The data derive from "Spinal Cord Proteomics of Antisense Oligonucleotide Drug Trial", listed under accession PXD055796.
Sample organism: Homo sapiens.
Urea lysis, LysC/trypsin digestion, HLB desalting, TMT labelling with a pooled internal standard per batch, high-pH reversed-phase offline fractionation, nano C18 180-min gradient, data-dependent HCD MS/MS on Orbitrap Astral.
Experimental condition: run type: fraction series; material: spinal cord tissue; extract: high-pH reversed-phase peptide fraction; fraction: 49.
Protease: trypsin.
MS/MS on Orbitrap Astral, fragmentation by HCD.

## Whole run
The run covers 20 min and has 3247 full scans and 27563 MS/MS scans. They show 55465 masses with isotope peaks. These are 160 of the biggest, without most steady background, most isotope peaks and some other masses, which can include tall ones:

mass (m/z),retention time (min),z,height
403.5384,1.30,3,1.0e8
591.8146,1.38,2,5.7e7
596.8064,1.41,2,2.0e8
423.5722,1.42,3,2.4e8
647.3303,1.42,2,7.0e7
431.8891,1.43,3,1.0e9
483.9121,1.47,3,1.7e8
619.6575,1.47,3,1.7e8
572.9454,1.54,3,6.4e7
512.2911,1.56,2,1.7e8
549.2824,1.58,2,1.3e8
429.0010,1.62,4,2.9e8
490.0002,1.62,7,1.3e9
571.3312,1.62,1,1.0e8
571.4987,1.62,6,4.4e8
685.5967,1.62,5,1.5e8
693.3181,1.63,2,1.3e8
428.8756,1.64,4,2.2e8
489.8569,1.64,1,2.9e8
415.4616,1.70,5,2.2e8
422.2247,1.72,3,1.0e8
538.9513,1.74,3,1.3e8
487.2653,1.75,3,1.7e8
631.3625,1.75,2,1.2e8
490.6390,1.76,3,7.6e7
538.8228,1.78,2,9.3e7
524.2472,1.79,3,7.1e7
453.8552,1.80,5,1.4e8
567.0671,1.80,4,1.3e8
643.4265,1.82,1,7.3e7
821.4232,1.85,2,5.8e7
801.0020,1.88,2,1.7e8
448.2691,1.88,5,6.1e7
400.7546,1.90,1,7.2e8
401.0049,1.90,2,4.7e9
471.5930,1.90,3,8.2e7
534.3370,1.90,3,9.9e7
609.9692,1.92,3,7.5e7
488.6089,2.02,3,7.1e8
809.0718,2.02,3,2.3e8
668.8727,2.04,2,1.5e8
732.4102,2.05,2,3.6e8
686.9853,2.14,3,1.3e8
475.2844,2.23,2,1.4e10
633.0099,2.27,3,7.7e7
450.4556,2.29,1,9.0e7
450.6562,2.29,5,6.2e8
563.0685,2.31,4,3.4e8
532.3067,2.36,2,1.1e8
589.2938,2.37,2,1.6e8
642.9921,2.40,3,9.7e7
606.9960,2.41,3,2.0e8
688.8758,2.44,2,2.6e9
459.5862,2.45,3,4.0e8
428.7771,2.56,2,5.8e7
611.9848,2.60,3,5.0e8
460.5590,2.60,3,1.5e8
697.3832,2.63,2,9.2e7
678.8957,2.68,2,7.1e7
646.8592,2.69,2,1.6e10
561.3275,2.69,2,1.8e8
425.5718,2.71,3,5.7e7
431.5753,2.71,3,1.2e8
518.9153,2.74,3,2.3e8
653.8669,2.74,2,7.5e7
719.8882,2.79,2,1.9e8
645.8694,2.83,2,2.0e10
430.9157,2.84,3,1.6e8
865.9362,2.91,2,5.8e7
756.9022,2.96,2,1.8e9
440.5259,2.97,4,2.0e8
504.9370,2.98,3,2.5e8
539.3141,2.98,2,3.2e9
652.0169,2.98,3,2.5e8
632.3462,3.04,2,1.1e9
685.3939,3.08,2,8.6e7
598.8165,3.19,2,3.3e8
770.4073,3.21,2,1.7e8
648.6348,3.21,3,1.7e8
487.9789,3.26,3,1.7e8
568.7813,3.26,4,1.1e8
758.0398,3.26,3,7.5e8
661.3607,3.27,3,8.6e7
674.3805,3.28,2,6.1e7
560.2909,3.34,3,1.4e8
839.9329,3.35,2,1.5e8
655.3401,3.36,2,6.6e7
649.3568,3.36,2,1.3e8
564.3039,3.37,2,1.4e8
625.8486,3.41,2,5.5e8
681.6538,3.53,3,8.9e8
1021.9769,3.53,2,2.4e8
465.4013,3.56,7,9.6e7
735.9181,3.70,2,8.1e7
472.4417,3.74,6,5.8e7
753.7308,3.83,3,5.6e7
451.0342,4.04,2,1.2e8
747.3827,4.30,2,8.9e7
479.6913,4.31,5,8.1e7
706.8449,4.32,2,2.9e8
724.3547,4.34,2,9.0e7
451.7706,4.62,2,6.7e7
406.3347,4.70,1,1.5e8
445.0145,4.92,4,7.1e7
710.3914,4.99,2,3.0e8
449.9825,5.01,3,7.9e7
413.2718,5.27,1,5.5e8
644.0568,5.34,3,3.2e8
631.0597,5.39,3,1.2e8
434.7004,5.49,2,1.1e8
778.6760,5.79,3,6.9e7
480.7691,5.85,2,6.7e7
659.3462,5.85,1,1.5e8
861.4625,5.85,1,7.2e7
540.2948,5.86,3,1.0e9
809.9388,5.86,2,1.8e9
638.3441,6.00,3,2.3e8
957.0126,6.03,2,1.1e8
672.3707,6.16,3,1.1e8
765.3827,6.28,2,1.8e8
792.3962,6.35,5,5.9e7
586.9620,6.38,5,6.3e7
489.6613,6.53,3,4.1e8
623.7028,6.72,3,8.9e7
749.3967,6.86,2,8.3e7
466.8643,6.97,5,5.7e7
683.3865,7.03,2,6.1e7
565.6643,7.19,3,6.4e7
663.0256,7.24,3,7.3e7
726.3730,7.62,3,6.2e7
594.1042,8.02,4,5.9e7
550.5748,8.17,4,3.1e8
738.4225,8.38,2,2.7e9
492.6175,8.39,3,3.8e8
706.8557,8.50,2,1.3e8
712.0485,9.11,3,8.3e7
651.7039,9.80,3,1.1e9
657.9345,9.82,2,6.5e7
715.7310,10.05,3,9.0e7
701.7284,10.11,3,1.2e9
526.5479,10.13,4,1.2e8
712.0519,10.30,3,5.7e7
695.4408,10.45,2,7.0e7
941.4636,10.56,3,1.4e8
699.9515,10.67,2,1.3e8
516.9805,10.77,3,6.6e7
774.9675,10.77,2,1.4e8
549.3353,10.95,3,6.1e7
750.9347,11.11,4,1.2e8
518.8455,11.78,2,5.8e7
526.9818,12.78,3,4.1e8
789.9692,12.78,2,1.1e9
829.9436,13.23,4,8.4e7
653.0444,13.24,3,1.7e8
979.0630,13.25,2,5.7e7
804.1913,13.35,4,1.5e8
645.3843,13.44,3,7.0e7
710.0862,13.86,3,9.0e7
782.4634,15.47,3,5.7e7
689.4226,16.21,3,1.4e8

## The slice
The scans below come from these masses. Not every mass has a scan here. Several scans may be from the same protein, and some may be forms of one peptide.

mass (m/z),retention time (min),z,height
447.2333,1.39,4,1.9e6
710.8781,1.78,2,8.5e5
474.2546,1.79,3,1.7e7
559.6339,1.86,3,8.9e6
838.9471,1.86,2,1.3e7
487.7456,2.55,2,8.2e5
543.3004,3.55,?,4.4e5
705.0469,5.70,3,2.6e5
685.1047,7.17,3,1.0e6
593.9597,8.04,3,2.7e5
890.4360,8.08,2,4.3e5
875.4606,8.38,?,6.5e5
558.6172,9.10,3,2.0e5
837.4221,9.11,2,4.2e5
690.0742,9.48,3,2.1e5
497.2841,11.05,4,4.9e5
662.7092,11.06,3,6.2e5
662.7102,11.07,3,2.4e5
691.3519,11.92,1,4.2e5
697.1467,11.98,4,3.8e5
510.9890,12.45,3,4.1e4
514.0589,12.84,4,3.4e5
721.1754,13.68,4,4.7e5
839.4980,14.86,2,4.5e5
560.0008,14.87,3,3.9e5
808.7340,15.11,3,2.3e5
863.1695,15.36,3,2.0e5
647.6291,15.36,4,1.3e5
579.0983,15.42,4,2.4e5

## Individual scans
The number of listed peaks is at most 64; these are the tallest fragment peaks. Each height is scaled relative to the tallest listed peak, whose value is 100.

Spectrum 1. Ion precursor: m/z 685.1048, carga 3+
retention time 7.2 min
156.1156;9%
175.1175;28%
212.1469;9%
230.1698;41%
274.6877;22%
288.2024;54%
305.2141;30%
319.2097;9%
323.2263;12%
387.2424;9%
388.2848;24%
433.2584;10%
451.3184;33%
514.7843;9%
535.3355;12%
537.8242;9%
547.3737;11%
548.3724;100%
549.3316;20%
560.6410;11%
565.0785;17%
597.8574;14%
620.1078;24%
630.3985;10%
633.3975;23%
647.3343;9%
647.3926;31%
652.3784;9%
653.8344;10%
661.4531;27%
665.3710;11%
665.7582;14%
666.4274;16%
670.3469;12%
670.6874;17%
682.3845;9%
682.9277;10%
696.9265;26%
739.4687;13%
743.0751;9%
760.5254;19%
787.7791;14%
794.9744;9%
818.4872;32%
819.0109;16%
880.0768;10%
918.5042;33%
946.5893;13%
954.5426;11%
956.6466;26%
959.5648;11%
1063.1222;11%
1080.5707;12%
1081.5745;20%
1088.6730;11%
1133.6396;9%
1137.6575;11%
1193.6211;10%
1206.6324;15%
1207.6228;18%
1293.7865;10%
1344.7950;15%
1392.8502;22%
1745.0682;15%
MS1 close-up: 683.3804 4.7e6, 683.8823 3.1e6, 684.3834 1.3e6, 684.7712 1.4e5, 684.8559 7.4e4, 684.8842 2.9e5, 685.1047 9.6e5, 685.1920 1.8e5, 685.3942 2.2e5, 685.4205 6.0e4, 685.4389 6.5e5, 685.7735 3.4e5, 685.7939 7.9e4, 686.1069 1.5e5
Interpretation: [TMTpro]-IC[Carbamidomethyl]SK[TMTpro]PVVLPK[TMTpro]
Reliability: 99%
Other candidates: none in contention
Peak labels: 274.69 y2²⁺, 305.21 tag ion, 451.32 y1, 548.37 y2, 549.33 b4²⁺, 597.86 b5²⁺, 647.39 b6²⁺, 661.45 y3, 665.37 b3, 696.93 b7²⁺, 760.53 y4, 956.65 y6, 1293.79 b6, 1392.85 b7

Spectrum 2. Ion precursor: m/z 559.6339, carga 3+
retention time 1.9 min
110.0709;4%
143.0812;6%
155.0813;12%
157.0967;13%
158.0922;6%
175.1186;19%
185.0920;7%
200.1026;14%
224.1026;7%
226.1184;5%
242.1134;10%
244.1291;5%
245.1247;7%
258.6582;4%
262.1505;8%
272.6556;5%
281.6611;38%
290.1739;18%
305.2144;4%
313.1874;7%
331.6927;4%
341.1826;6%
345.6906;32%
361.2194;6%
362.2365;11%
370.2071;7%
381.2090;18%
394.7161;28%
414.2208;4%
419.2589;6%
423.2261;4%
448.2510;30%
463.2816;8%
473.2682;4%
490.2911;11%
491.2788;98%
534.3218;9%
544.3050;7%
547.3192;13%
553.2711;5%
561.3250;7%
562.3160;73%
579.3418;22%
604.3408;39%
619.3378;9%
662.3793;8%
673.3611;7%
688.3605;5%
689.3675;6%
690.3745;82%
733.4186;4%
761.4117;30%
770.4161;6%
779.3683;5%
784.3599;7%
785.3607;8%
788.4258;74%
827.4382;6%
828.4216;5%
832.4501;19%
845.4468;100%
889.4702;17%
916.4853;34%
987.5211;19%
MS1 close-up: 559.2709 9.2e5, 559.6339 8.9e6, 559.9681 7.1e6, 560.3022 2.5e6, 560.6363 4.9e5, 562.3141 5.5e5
Interpretation: [TMTpro]-GEAQAAGPSGVSVSR
Reliability: 99%
Other candidates: none in contention
Peak labels: 143.08 AA internal, 155.08 GP internal, 157.10 GV internal, 158.09 y1-NH3, 175.12 y1, 185.09 PS internal, 200.10 AQ internal, 224.10 GPS-H2O internal, 226.12 AGP internal, 242.11 GPS internal, 244.13 SGV internal, 245.12 y2-NH3, 262.15 y2, 305.21 tag ion, 341.18 PSGV internal, 361.22 y3, 362.24 b1, 394.72 y8²⁺, 414.22 y9-H2O²⁺, 423.23 y9²⁺, 448.25 y4, 463.28 a2, 473.27 b2-H2O, 491.28 b2, 534.32 a3, 544.31 b3-H2O, 547.32 y5, 562.32 b3, 604.34 y6, 662.38 a4, 673.36 y7-H2O, 690.37 b4, 733.42 a5, 761.41 b5, 770.42 y8-H2O, 788.43 y8, 827.44 y9-H2O, 828.42 y9-NH3, 832.45 b6, 845.45 y9, 889.47 b7, 916.49 y10, 987.52 y11

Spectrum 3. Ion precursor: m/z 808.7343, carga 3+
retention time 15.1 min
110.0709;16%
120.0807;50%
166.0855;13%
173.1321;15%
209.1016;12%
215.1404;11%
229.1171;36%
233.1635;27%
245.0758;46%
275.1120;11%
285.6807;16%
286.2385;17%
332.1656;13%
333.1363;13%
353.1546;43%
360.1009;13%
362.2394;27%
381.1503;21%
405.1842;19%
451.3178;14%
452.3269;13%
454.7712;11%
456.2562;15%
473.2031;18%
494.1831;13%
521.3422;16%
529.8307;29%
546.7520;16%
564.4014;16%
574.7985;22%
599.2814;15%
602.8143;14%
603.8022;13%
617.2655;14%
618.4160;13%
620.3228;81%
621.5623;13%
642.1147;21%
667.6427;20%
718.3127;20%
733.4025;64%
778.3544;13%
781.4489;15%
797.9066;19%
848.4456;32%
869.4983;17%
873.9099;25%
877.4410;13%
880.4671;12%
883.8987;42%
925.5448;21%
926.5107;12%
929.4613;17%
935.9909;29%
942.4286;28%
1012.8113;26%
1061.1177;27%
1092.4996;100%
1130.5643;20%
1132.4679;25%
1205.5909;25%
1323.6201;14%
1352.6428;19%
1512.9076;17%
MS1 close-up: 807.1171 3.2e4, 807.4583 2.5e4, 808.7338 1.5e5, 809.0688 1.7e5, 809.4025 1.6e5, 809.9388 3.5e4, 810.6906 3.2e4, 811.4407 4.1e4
Interpretation: [TMTpro]-GEELDEDLFLQLTGGHEAF
Reliability: 99%
Other candidates: none in contention
Peak labels: 110.07 imm. H, 120.08 imm. F, 166.09 y1, 353.15 TGGH internal, 360.10 DED internal, 362.24 b1, 381.15 GGHE internal, 617.27 y6, 620.32 b3, 718.31 y7, 733.40 b4, 848.45 b5, 942.43 y9-NH3, 1092.50 b7, 1205.59 b8, 1352.64 b9

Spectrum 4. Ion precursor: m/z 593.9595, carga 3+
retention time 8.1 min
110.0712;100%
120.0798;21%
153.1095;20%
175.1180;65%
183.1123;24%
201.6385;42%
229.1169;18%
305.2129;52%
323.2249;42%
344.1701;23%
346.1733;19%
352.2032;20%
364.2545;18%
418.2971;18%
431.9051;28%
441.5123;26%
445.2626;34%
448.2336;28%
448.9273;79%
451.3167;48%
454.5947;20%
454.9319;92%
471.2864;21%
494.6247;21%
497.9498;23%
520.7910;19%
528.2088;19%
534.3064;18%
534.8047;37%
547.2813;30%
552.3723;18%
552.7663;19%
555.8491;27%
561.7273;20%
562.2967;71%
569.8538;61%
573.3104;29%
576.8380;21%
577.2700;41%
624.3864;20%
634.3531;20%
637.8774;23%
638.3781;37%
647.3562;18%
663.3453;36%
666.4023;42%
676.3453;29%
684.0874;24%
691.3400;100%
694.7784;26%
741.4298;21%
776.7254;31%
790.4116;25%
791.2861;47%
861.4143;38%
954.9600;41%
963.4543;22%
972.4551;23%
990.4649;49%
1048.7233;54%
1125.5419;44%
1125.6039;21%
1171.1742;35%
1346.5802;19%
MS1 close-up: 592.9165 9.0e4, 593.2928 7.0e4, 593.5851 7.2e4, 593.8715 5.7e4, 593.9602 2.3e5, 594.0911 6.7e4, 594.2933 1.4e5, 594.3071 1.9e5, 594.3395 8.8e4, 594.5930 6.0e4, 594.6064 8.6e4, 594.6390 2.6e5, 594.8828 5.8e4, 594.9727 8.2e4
Interpretation: [TMTpro]-PC[Carbamidomethyl]EVENAVESWR
Reliability: 99%
Other candidates: none in contention
Peak labels: 175.12 y1, 305.21 tag ion, 344.17 y2-NH3, 448.23 y3, 534.31 a2, 562.30 b2, 577.27 y4, 663.35 a3, 676.35 y5, 691.34 b3, 790.41 b4, 861.41 y7, 972.46 y8-H2O, 990.46 y8

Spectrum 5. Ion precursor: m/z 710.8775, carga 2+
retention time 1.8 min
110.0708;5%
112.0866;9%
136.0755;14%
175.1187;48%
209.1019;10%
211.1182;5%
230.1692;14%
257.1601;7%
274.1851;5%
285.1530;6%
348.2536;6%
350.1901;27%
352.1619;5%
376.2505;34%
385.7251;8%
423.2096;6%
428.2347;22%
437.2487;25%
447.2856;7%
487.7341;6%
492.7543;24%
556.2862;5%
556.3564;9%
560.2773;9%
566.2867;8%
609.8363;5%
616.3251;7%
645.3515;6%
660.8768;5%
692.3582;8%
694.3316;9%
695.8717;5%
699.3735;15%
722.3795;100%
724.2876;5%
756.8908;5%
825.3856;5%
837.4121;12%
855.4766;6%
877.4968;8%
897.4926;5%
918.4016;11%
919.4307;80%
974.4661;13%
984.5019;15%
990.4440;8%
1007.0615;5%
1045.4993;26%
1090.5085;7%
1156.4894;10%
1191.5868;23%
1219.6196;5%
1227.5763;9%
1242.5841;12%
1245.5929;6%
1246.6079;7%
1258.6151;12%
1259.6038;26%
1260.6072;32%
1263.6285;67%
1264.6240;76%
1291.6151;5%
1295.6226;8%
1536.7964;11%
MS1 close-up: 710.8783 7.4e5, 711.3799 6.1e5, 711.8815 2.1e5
Interpretation: [TMTpro]-AAHDVGEYVR
Reliability: 99%
Other candidates: none in contention
Peak labels: 110.07 imm. H, 112.09 imm. R-NH3, 136.08 imm. Y, 175.12 y1, 209.10 AH internal, 257.16 y2-NH3, 274.19 y2, 348.25 a1, 352.16 HDV internal, 376.25 b1, 428.23 b6²⁺, 437.25 y3, 447.29 b2, 487.73 y8²⁺, 492.75 b7²⁺, 556.36 a3, 566.29 y4, 699.37 b4, 722.38 y6, 837.41 y7, 974.47 y8, 984.50 b7, 1045.50 y9

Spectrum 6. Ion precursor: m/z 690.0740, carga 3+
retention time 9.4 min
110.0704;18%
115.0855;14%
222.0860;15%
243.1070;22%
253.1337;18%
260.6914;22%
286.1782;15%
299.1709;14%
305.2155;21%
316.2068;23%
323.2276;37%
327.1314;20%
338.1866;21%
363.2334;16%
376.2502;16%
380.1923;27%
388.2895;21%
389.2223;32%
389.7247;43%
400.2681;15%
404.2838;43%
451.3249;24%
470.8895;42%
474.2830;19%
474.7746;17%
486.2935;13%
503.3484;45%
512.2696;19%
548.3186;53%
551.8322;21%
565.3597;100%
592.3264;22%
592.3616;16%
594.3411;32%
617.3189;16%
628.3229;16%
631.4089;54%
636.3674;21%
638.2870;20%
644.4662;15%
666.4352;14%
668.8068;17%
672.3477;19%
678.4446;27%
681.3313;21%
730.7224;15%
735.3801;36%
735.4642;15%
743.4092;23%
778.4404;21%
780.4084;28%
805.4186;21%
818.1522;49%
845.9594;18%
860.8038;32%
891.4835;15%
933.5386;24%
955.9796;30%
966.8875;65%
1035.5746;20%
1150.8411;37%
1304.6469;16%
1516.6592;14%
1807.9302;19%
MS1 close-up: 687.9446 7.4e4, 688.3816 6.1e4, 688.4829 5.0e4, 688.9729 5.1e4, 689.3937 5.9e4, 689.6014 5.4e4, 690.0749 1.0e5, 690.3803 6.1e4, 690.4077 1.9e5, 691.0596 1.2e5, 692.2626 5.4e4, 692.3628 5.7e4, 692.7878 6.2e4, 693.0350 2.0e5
Interpretation: [TMTpro]-VVQM[Oxidation]LGSLGGQINK[TMTpro]
Reliability: 99%
Other candidates: none in contention
Peak labels: 243.11 GGQ internal, 299.17 GQI internal, 305.22 tag ion, 404.28 b1, 451.32 y1, 503.35 b2, 551.83 y8-H2O²⁺, 565.36 y2, 631.41 b3, 678.44 y3, 778.44 b4, 1035.57 b7

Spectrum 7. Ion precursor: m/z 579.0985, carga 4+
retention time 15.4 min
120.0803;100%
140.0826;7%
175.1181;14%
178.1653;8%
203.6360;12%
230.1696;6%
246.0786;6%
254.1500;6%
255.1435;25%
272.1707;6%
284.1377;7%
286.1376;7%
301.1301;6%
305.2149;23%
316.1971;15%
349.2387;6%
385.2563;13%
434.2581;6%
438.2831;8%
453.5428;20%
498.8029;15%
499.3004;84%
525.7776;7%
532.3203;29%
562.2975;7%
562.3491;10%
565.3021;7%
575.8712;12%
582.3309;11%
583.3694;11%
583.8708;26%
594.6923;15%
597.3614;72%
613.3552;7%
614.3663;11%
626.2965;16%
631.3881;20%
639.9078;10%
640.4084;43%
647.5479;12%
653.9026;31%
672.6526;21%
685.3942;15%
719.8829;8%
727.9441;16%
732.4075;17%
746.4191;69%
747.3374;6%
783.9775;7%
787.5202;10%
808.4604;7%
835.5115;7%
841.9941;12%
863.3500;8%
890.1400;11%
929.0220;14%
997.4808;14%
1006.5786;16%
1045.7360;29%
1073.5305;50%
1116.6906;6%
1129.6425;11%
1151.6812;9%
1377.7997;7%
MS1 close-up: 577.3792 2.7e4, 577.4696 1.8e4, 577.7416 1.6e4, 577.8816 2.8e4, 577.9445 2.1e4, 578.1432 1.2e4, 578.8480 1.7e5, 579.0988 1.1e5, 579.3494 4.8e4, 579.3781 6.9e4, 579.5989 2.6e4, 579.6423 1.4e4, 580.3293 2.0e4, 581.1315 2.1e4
Interpretation: [TMTpro]-EMK[TMTpro]PVIFLDVFLPR as its M+1 isotope
Reliability: 99%
Other candidates: none in contention
Peak labels: 120.08 imm. F, 175.12 y1, 255.14 y2-NH3, 272.17 y2, 305.21 tag ion, 316.20 y5²⁺, 385.26 y3, 434.26 b1, 499.30 b3²⁺, 532.32 y4, 565.30 b2, 583.37 y12³⁺, 597.36 b5²⁺, 614.37 y5-NH3, 631.39 y5, 653.90 b6²⁺, 746.42 y6, 783.98 b8²⁺, 1006.58 y8

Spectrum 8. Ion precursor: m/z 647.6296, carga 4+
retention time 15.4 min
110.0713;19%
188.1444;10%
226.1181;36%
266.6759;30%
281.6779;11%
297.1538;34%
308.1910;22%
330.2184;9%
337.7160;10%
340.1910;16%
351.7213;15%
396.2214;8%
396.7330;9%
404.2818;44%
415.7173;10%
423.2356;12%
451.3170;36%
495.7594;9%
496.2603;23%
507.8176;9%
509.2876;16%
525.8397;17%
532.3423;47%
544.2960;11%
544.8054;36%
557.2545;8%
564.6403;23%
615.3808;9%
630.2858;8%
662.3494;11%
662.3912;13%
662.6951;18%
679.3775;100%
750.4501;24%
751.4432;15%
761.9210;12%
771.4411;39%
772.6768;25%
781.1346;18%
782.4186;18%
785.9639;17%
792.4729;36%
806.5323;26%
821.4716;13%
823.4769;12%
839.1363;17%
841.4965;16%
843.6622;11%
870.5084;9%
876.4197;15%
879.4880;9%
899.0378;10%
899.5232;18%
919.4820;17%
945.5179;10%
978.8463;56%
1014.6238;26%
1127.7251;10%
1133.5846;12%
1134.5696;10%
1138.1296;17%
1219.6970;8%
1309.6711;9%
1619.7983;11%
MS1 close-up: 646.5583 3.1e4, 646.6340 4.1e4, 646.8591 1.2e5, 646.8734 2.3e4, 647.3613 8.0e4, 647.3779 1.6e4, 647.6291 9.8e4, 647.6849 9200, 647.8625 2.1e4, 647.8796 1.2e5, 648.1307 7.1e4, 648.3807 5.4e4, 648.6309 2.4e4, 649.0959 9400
Interpretation: [TMTpro]-VQM[Oxidation]LPQAVC[Carbamidomethyl]LLHALLEK[TMTpro]
Reliability: 99%
Other candidates: none in contention
Peak labels: 110.07 imm. H, 281.68 y2-H2O²⁺, 297.15 PQA internal, 396.22 PQAV internal, 404.28 b1, 451.32 y1, 507.82 y6²⁺, 532.34 b2, 615.38 b3-CH4SO, 662.35 b3-NH3, 679.38 b3, 750.45 y10²⁺, 785.96 y11²⁺, 792.47 b4, 806.53 y4, 841.50 y12-NH3²⁺, 1014.62 y6, 1127.73 y7

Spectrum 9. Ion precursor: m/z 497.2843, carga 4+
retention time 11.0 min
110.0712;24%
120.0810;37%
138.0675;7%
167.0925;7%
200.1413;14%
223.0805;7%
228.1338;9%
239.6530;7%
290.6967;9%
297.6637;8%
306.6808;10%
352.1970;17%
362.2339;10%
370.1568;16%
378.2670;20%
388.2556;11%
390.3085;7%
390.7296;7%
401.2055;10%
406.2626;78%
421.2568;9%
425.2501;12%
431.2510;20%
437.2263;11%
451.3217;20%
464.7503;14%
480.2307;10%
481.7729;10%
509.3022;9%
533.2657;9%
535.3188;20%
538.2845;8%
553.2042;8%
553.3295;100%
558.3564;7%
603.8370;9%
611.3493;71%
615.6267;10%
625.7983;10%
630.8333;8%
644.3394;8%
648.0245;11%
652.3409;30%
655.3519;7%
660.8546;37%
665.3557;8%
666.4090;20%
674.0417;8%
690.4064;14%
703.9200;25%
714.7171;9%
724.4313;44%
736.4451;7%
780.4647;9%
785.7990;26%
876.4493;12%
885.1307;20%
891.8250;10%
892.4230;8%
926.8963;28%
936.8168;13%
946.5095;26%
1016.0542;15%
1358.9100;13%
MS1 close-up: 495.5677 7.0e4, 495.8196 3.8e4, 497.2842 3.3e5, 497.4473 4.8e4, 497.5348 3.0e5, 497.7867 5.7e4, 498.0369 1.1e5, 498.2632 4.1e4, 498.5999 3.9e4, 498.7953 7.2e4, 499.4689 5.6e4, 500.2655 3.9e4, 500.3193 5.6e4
Interpretation: [TMTpro]-TFINLMTHIC[Carbamidomethyl]K[TMTpro]
Reliability: 99%
Other candidates: none in contention
Peak labels: 110.07 imm. H, 120.08 imm. F, 228.13 IN internal, 297.66 y2-NH3²⁺, 352.20 THI internal, 370.16 MTH internal, 378.27 a1, 406.26 b1, 431.25 y4²⁺, 451.32 y1, 481.77 y5²⁺, 535.32 b2-H2O, 538.28 y6-H2O²⁺, 553.33 b2, 603.84 y7²⁺, 611.35 y2, 652.34 y8-NH3²⁺, 660.85 y8²⁺, 666.41 b3, 724.43 y3, 780.46 b4

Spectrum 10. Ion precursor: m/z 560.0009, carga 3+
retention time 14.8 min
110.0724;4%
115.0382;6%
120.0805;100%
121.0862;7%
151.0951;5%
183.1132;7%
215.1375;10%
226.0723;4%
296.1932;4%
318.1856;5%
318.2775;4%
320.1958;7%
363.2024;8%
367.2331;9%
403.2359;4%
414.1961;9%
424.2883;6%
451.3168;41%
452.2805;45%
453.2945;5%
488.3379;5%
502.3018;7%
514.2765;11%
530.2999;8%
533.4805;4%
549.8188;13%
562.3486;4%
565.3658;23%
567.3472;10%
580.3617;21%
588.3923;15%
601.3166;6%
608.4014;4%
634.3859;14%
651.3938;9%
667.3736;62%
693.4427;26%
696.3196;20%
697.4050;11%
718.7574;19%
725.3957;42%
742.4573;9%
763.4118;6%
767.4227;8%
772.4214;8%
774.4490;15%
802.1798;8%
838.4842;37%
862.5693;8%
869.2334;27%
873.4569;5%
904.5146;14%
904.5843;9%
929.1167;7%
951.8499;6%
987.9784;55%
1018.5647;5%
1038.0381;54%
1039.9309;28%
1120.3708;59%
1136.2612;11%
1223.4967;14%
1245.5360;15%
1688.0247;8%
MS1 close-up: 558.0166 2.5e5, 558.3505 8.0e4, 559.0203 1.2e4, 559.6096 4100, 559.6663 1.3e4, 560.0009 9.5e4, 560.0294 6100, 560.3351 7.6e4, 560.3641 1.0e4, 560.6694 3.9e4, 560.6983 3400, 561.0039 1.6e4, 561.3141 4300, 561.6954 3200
Interpretation: [TMTpro]-FLC[Carbamidomethyl]IFLEK[TMTpro]
Reliability: 99%
Other candidates: none in contention
Peak labels: 120.08 imm. F, 424.29 a1, 451.32 y1, 452.28 b1, 562.35 y2-H2O, 565.37 b2, 580.36 y2, 693.44 y3, 697.41 a3, 725.40 b3, 838.48 b4

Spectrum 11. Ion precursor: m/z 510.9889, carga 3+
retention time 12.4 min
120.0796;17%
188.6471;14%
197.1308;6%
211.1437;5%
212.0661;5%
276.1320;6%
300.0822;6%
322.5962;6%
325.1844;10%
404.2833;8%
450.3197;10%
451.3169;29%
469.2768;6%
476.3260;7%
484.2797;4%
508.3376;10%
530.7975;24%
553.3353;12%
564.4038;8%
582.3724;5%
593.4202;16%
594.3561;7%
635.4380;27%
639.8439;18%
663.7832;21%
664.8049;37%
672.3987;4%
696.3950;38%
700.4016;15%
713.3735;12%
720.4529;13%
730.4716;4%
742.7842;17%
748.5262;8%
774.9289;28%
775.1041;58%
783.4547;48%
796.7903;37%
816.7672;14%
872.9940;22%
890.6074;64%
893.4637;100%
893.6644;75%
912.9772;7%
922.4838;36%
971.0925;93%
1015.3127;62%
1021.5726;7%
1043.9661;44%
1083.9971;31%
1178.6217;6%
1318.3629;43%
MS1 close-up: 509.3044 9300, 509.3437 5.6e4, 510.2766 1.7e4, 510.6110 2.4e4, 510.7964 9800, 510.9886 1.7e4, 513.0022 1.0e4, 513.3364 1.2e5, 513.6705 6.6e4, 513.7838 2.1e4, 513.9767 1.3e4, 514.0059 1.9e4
Interpretation: [TMTpro]-TFFPVALK[TMTpro]
Reliability: 60%
Other candidates: something unlisted, 40%
Peak labels: 120.08 imm. F, 451.32 y1, 553.34 b2, 564.40 y2, 635.44 y3, 672.40 a3, 700.40 b3

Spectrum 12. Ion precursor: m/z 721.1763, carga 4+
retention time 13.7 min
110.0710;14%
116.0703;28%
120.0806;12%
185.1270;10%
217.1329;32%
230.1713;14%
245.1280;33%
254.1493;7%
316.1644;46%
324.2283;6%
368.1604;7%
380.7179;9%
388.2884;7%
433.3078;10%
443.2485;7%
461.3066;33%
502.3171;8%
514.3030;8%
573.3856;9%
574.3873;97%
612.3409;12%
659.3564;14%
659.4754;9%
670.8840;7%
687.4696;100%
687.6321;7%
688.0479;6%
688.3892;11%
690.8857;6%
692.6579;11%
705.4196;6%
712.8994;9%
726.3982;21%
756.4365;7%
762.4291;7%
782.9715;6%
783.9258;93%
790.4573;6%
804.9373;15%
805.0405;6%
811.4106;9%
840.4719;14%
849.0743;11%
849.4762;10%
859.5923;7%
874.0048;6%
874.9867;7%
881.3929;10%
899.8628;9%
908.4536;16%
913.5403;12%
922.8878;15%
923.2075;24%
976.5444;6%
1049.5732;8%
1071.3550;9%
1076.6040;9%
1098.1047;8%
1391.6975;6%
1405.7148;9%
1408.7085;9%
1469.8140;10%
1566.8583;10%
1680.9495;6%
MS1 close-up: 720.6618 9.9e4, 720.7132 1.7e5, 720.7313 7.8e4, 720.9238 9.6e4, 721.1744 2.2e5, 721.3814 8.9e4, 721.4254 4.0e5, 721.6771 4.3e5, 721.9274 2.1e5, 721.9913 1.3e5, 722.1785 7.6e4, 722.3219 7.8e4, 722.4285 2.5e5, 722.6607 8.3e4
Interpretation: [TMTpro]-GVLIPFALSLPEK[TMTpro]PPRGEQGAP
Reliability: 99%
Other candidates: none in contention
Peak labels: 116.07 y1, 120.08 imm. F, 185.13 AL internal, 217.13 PF-CO internal, 245.13 PF internal, 316.16 PFA internal, 324.23 LIP internal, 433.31 a2, 461.31 b2, 574.39 b3, 659.48 a4, 670.88 y10²⁺, 687.47 b4, 726.40 y11-H2O²⁺, 783.93 y12²⁺, 811.41 y8, 840.47 y13²⁺, 874.99 y14-H2O²⁺, 908.45 y9, 922.89 b21³⁺, 1049.57 y17²⁺, 1098.10 y18²⁺, 1469.81 y11, 1566.86 y12

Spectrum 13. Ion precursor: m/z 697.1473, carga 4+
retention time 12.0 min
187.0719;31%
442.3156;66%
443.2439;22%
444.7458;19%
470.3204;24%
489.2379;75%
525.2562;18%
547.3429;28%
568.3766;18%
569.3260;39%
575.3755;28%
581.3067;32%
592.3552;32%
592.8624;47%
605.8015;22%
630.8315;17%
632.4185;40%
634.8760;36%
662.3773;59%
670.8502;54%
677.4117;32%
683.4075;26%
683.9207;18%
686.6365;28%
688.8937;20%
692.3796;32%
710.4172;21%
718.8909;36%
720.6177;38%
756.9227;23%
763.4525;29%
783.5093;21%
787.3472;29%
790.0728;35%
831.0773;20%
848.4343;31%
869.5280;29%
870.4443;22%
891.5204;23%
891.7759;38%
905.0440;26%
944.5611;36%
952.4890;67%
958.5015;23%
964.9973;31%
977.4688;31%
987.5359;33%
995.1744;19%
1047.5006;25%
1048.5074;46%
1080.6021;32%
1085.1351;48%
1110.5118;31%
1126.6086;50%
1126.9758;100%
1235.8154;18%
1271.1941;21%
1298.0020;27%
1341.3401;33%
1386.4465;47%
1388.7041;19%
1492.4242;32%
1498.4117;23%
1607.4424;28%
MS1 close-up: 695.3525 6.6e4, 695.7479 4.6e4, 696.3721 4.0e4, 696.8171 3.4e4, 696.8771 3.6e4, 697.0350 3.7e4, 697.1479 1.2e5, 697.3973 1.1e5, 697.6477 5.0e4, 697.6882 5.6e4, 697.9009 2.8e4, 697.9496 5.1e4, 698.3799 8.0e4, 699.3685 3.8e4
Interpretation: no confident match

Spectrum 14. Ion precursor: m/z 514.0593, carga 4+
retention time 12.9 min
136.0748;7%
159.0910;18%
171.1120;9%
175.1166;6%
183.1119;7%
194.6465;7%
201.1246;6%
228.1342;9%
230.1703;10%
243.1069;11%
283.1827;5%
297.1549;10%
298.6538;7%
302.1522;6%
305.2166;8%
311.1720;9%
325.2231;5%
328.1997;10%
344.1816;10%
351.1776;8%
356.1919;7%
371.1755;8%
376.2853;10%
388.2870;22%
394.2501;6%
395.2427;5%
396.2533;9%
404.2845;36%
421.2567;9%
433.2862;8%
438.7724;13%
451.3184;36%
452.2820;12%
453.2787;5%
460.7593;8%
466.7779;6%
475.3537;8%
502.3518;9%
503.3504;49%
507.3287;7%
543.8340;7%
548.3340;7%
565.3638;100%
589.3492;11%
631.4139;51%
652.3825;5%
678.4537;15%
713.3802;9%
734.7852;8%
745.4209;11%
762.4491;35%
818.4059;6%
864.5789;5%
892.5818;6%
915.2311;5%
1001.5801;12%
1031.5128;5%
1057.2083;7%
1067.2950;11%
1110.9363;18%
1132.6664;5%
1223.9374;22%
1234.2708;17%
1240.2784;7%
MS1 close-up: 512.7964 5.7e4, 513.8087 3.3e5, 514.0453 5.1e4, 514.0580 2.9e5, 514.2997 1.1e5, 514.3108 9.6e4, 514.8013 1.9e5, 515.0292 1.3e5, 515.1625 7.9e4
Interpretation: [TMTpro]-VVQMLGSLGGQINK[TMTpro] as its M+1 isotope
Reliability: 99%
Other candidates: none in contention
Peak labels: 171.11 LG internal, 183.11 SL-H2O internal, 201.12 SL internal, 228.13 VQ internal, 243.11 GGQ internal, 283.18 y2²⁺, 302.15 MLG internal, 305.22 tag ion, 356.19 QIN internal, 376.29 a1, 395.24 y4-NH3²⁺, 404.28 b1, 451.32 y1, 475.35 a2, 503.35 b2, 548.33 y2-NH3, 565.36 y2, 589.35 y9²⁺, 631.41 b3, 678.45 y3, 745.42 b4-NH3, 762.45 b4, 1001.58 b7-H2O, 1132.67 b8

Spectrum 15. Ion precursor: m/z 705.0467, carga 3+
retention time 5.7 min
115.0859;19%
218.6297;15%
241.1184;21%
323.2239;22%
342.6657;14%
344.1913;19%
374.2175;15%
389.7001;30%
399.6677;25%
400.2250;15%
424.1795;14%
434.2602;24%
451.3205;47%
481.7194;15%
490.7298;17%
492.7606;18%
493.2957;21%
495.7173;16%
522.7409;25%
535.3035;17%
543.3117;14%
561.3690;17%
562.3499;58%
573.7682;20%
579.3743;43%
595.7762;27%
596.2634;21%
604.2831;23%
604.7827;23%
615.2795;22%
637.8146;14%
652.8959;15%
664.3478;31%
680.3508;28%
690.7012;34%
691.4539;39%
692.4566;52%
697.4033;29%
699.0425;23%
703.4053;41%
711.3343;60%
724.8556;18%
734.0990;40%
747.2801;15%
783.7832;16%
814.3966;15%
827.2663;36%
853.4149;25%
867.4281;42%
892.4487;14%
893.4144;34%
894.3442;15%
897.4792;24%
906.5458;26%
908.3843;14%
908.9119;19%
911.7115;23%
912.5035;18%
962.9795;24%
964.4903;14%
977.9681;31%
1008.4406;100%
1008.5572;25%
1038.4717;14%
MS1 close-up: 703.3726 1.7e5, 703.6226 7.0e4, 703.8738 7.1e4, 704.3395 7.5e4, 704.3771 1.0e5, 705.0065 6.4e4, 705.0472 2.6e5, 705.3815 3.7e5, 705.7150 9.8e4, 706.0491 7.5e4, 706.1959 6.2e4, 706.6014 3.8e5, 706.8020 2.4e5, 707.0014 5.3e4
Interpretation: [TMTpro]-ETENDDVTNVIQK[TMTpro]
Reliability: 99%
Other candidates: none in contention
Peak labels: 434.26 b1, 451.32 y1, 535.30 b2, 561.37 y2-H2O, 562.35 y2-NH3, 579.37 y2, 664.35 b3, 692.46 y3, 699.04 precursor-H2O³⁺, 893.41 b5, 1008.44 b6

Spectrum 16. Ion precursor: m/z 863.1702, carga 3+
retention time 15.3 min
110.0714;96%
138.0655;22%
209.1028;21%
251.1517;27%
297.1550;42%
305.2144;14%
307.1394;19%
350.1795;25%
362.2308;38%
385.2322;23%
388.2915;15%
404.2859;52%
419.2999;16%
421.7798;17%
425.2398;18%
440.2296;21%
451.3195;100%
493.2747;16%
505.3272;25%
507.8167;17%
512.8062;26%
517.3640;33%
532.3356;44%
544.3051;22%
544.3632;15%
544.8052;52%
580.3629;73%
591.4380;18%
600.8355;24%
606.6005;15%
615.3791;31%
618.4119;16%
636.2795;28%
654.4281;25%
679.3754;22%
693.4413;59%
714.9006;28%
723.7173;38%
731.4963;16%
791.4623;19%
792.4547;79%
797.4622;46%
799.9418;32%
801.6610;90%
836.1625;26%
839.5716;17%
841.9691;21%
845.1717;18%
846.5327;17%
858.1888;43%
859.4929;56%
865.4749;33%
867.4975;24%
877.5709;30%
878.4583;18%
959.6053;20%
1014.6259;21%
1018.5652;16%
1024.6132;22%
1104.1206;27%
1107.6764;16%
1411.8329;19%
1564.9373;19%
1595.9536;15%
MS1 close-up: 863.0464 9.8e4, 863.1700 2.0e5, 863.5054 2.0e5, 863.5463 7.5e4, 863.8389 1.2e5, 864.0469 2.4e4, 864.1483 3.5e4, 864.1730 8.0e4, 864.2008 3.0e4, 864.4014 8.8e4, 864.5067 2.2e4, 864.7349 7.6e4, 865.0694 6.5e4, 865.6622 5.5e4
Same neutral mass as scan 8, at another charge and at about the same time. The peaks in common include that scan's b1, b2, b3, b4, y1, y6 and y6²⁺.
Interpretation: [TMTpro]-VQM[Oxidation]LPQAVC[Carbamidomethyl]LLHALLEK[TMTpro]
Reliability: 99%
Other candidates: none in contention
Peak labels: 110.07 imm. H, 297.16 PQA internal, 305.21 tag ion, 404.29 b1, 451.32 y1, 507.82 y6²⁺, 532.34 b2, 580.36 y2, 615.38 b3-CH4SO, 679.38 b3, 693.44 y3, 792.45 b4, 877.57 y5, 1014.63 y6, 1024.61 b7-CH4SO
Likely interfering peptide: [TMTpro]-VTLLDLMIAK[TMTpro] (2+, m/z 863.05): 505.33 b2, 618.41 b3, 731.50 b4, 959.61 b6, 1107.68 y7

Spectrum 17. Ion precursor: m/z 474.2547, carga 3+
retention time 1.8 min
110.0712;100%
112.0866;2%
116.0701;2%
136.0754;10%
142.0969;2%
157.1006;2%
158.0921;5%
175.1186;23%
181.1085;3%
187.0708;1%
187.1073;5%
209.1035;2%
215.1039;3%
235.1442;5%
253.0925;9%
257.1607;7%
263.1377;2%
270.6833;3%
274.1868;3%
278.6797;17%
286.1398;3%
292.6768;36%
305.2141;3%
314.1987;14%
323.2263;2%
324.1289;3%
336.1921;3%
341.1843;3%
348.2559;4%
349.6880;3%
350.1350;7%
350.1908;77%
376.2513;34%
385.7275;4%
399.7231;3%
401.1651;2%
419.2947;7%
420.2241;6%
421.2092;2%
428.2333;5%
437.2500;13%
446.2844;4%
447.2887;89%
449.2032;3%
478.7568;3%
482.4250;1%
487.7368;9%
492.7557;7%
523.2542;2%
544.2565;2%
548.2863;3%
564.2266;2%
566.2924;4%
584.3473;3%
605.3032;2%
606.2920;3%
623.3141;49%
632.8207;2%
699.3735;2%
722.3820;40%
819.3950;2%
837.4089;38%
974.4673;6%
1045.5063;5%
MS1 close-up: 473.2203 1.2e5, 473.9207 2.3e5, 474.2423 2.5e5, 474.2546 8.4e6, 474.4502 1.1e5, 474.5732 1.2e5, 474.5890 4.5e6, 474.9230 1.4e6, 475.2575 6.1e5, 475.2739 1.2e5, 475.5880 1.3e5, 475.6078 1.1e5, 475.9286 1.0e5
The same neutral mass as scan 5, in a different charge state and at about the same time. The peaks in common include scan 5's y2, y3, y4, y6, y7, y8, y8²⁺ and y9.
Interpretation: [TMTpro]-AAHDVGEYVR
Reliability: 99%
Other candidates: none in contention
Peak labels: 110.07 imm. H, 112.09 imm. R-NH3, 136.08 imm. Y, 158.09 y1-NH3, 175.12 y1, 181.11 AH-CO internal, 187.07 GE internal, 187.11 DV-CO internal, 209.10 AH internal, 215.10 DV internal, 235.14 YV-CO internal, 253.09 HD internal, 257.16 y2-NH3, 263.14 YV internal, 274.19 y2, 286.14 VGE internal, 292.68 b3²⁺, 305.21 tag ion, 324.13 AHD internal, 341.18 b4-H2O²⁺, 348.26 a1, 350.14 GEY internal, 350.19 b4²⁺, 376.25 b1, 399.72 b5²⁺, 401.17 DVGE internal, 419.29 a2, 420.22 y3-NH3, 428.23 b6²⁺, 437.25 y3, 447.29 b2, 449.20 VGEY internal, 487.74 y8²⁺, 492.76 b7²⁺, 523.25 y9²⁺, 548.29 y4-H2O, 566.29 y4, 584.35 b3, 605.30 y5-H2O, 606.29 y5-NH3, 623.31 y5, 699.37 b4, 722.38 y6, 819.40 y7-H2O, 837.41 y7, 974.47 y8, 1045.51 y9

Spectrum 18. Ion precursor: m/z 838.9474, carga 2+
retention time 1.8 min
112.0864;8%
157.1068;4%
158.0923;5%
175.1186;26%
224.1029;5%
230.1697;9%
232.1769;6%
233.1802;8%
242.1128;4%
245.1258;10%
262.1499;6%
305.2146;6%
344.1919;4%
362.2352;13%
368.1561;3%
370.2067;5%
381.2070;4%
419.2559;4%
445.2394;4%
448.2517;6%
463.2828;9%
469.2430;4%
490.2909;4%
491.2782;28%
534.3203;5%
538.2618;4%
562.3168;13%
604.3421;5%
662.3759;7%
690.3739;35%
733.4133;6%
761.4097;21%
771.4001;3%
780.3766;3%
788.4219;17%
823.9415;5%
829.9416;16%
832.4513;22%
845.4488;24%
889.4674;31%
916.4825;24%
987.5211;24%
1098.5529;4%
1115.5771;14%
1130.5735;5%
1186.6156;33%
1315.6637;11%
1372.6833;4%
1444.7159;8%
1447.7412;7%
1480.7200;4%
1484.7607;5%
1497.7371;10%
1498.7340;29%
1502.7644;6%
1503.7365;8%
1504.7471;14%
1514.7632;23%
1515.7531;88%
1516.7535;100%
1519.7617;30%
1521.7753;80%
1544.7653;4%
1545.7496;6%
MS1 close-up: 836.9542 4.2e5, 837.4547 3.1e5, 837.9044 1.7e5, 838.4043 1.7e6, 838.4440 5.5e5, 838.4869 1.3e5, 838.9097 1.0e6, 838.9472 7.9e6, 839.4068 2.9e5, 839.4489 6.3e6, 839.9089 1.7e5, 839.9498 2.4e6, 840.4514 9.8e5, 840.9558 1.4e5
The same neutral mass as scan 2, at another charge and at about the same time. Shared peaks include that scan's y1, y2, y4, y6, y8, y9, y10 and y11.
Interpretation: [TMTpro]-GEAQAAGPSGVSVSR
Reliability: 99%
Other candidates: none in contention
Peak labels: 112.09 imm. R-NH3, 157.11 y1-H2O, 158.09 y1-NH3, 175.12 y1, 224.10 GPS-H2O internal, 242.11 GPS internal, 245.13 y2-NH3, 262.15 y2, 305.21 tag ion, 344.19 y3-NH3, 362.24 b1, 448.25 y4, 463.28 a2, 491.28 b2, 534.32 a3, 562.32 b3, 604.34 y6, 662.38 a4, 690.37 b4, 733.41 a5, 761.41 b5, 771.40 y8-NH3, 788.42 y8, 829.94 precursor-H2O²⁺, 832.45 b6, 845.45 y9, 889.47 b7, 916.48 y10, 987.52 y11, 1098.55 y12-NH3, 1115.58 y12, 1130.57 b10, 1186.62 y13, 1315.66 y14, 1484.76 b14-H2O, 1502.76 b14

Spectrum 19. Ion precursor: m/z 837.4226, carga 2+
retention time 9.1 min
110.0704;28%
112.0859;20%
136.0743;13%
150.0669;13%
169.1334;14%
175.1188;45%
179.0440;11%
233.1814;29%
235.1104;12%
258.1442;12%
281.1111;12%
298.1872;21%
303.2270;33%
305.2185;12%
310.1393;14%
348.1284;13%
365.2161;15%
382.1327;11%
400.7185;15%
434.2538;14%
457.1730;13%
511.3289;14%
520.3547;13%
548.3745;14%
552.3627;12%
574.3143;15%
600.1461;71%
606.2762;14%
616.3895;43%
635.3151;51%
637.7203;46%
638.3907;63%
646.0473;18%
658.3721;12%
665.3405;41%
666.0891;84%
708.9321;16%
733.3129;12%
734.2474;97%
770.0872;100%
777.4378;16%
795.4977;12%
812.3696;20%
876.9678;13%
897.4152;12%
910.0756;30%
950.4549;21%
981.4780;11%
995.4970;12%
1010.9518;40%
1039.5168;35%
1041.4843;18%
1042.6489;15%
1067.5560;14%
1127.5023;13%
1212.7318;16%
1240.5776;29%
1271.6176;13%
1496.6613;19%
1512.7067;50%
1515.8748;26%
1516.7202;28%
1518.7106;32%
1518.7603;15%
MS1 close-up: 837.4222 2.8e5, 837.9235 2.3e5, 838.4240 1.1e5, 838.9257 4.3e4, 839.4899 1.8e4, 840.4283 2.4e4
Interpretation: [TMTpro]-EIETFDMESLR
Reliability: 90%
Other candidates: none in contention
Peak labels: 112.09 imm. R-NH3, 175.12 y1, 434.25 b1, 635.32 y5, 658.37 b3-H2O, 733.31 y6-NH3, 777.44 b4, 897.42 y7, 1039.52 b6, 1127.50 y9, 1240.58 y10

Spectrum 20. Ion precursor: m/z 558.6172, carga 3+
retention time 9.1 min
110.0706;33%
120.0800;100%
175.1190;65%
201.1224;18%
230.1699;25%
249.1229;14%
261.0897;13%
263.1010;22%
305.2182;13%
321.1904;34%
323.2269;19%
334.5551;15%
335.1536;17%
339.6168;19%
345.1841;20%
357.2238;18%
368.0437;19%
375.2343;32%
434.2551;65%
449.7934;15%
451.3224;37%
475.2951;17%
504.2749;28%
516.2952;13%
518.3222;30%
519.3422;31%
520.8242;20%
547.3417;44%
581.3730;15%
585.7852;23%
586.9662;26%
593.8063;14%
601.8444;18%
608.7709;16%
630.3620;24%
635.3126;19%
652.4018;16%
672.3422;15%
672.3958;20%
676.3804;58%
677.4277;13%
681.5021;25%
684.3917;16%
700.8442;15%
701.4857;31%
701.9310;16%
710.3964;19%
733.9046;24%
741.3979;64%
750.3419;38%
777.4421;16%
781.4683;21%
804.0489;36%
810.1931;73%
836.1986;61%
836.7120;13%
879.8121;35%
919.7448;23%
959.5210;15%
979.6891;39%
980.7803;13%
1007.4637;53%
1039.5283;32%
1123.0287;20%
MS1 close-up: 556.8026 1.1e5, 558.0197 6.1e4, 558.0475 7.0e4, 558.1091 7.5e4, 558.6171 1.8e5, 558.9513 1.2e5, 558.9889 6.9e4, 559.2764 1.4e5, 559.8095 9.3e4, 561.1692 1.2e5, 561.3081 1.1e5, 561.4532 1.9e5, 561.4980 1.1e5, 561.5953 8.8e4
The same neutral mass as scan 19, in a different charge state and at about the same time. The peaks in common include scan 19's b1, b4, b6, y1 and y5.
Interpretation: [TMTpro]-EIETFDMESLR
Reliability: 99%
Other candidates: none in contention
Peak labels: 120.08 imm. F, 175.12 y1, 357.22 y3-H2O, 375.23 y3, 434.26 b1, 504.27 y4, 519.34 a2, 547.34 b2, 635.31 y5, 676.38 b3, 750.34 y6, 777.44 b4, 1039.53 b6

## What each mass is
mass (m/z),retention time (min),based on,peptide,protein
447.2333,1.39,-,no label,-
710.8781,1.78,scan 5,[TMTpro]-AAHDVGEYVR,ATP6V1H
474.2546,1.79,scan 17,[TMTpro]-AAHDVGEYVR,ATP6V1H
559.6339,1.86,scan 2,[TMTpro]-GEAQAAGPSGVSVSR,KBTBD11
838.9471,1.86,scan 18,[TMTpro]-GEAQAAGPSGVSVSR,KBTBD11
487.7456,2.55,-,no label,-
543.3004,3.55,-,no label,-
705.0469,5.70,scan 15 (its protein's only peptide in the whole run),[TMTpro]-ETENDDVTNVIQK[TMTpro],IPO8 (rests on one peptide)
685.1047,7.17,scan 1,[TMTpro]-IC[Carbamidomethyl]SK[TMTpro]PVVLPK[TMTpro],PRKDC
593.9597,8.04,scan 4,[TMTpro]-PC[Carbamidomethyl]EVENAVESWR,CAPZA2
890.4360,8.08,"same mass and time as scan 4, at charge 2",[TMTpro]-PC[Carbamidomethyl]EVENAVESWR,CAPZA2
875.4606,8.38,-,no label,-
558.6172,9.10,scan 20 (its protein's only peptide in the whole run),[TMTpro]-EIETFDMESLR,TAOK3 (rests on one peptide)
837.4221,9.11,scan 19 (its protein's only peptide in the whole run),[TMTpro]-EIETFDMESLR,TAOK3 (rests on one peptide)
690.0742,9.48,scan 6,[TMTpro]-VVQM[Oxidation]LGSLGGQINK[TMTpro],PRKDC
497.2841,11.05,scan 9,[TMTpro]-TFINLMTHIC[Carbamidomethyl]K[TMTpro],ATP6V1H
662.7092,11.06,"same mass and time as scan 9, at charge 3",[TMTpro]-TFINLMTHIC[Carbamidomethyl]K[TMTpro],ATP6V1H
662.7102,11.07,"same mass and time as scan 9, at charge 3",[TMTpro]-TFINLMTHIC[Carbamidomethyl]K[TMTpro],ATP6V1H
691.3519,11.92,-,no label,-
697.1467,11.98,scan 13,no label,-
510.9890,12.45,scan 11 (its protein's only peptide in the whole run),[TMTpro]-TFFPVALK[TMTpro] (uncertain),"ZC2HC1A, if the peptide is right (rests on one peptide)"
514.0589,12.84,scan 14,[TMTpro]-VVQMLGSLGGQINK[TMTpro] as its M+1 isotope,PRKDC
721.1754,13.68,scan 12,[TMTpro]-GVLIPFALSLPEK[TMTpro]PPRGEQGAP,KBTBD11
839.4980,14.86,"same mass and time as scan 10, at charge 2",[TMTpro]-FLC[Carbamidomethyl]IFLEK[TMTpro],PRKDC
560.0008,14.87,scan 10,[TMTpro]-FLC[Carbamidomethyl]IFLEK[TMTpro],PRKDC
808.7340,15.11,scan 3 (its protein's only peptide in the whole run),[TMTpro]-GEELDEDLFLQLTGGHEAF,FERMT3 (rests on one peptide)
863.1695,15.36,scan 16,[TMTpro]-VQM[Oxidation]LPQAVC[Carbamidomethyl]LLHALLEK[TMTpro],EPM2A
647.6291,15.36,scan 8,[TMTpro]-VQM[Oxidation]LPQAVC[Carbamidomethyl]LLHALLEK[TMTpro],EPM2A
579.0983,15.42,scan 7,[TMTpro]-EMK[TMTpro]PVIFLDVFLPR as its M+1 isotope,PRKDC

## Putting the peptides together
- Scans 1, 6, 7, 10 and 14: 4 peptides of DNA-dependent protein kinase catalytic subunit (PRKDC, P78527). These scans cover residues 88-95, 490-499, 855-868 and 900-913 of its 4128 residues.
- Scans 2, 12 and 18: 2 peptides of Kelch repeat and BTB domain-containing protein 11 (KBTBD11, O94819). These scans cover residues 512-526 and 602-623 of its 623 residues.
- Scans 5, 9 and 17: 2 peptides of V-type proton ATPase subunit H (ATP6V1H, Q9UI12). These scans cover residues 76-86 and 410-419 of its 483 residues.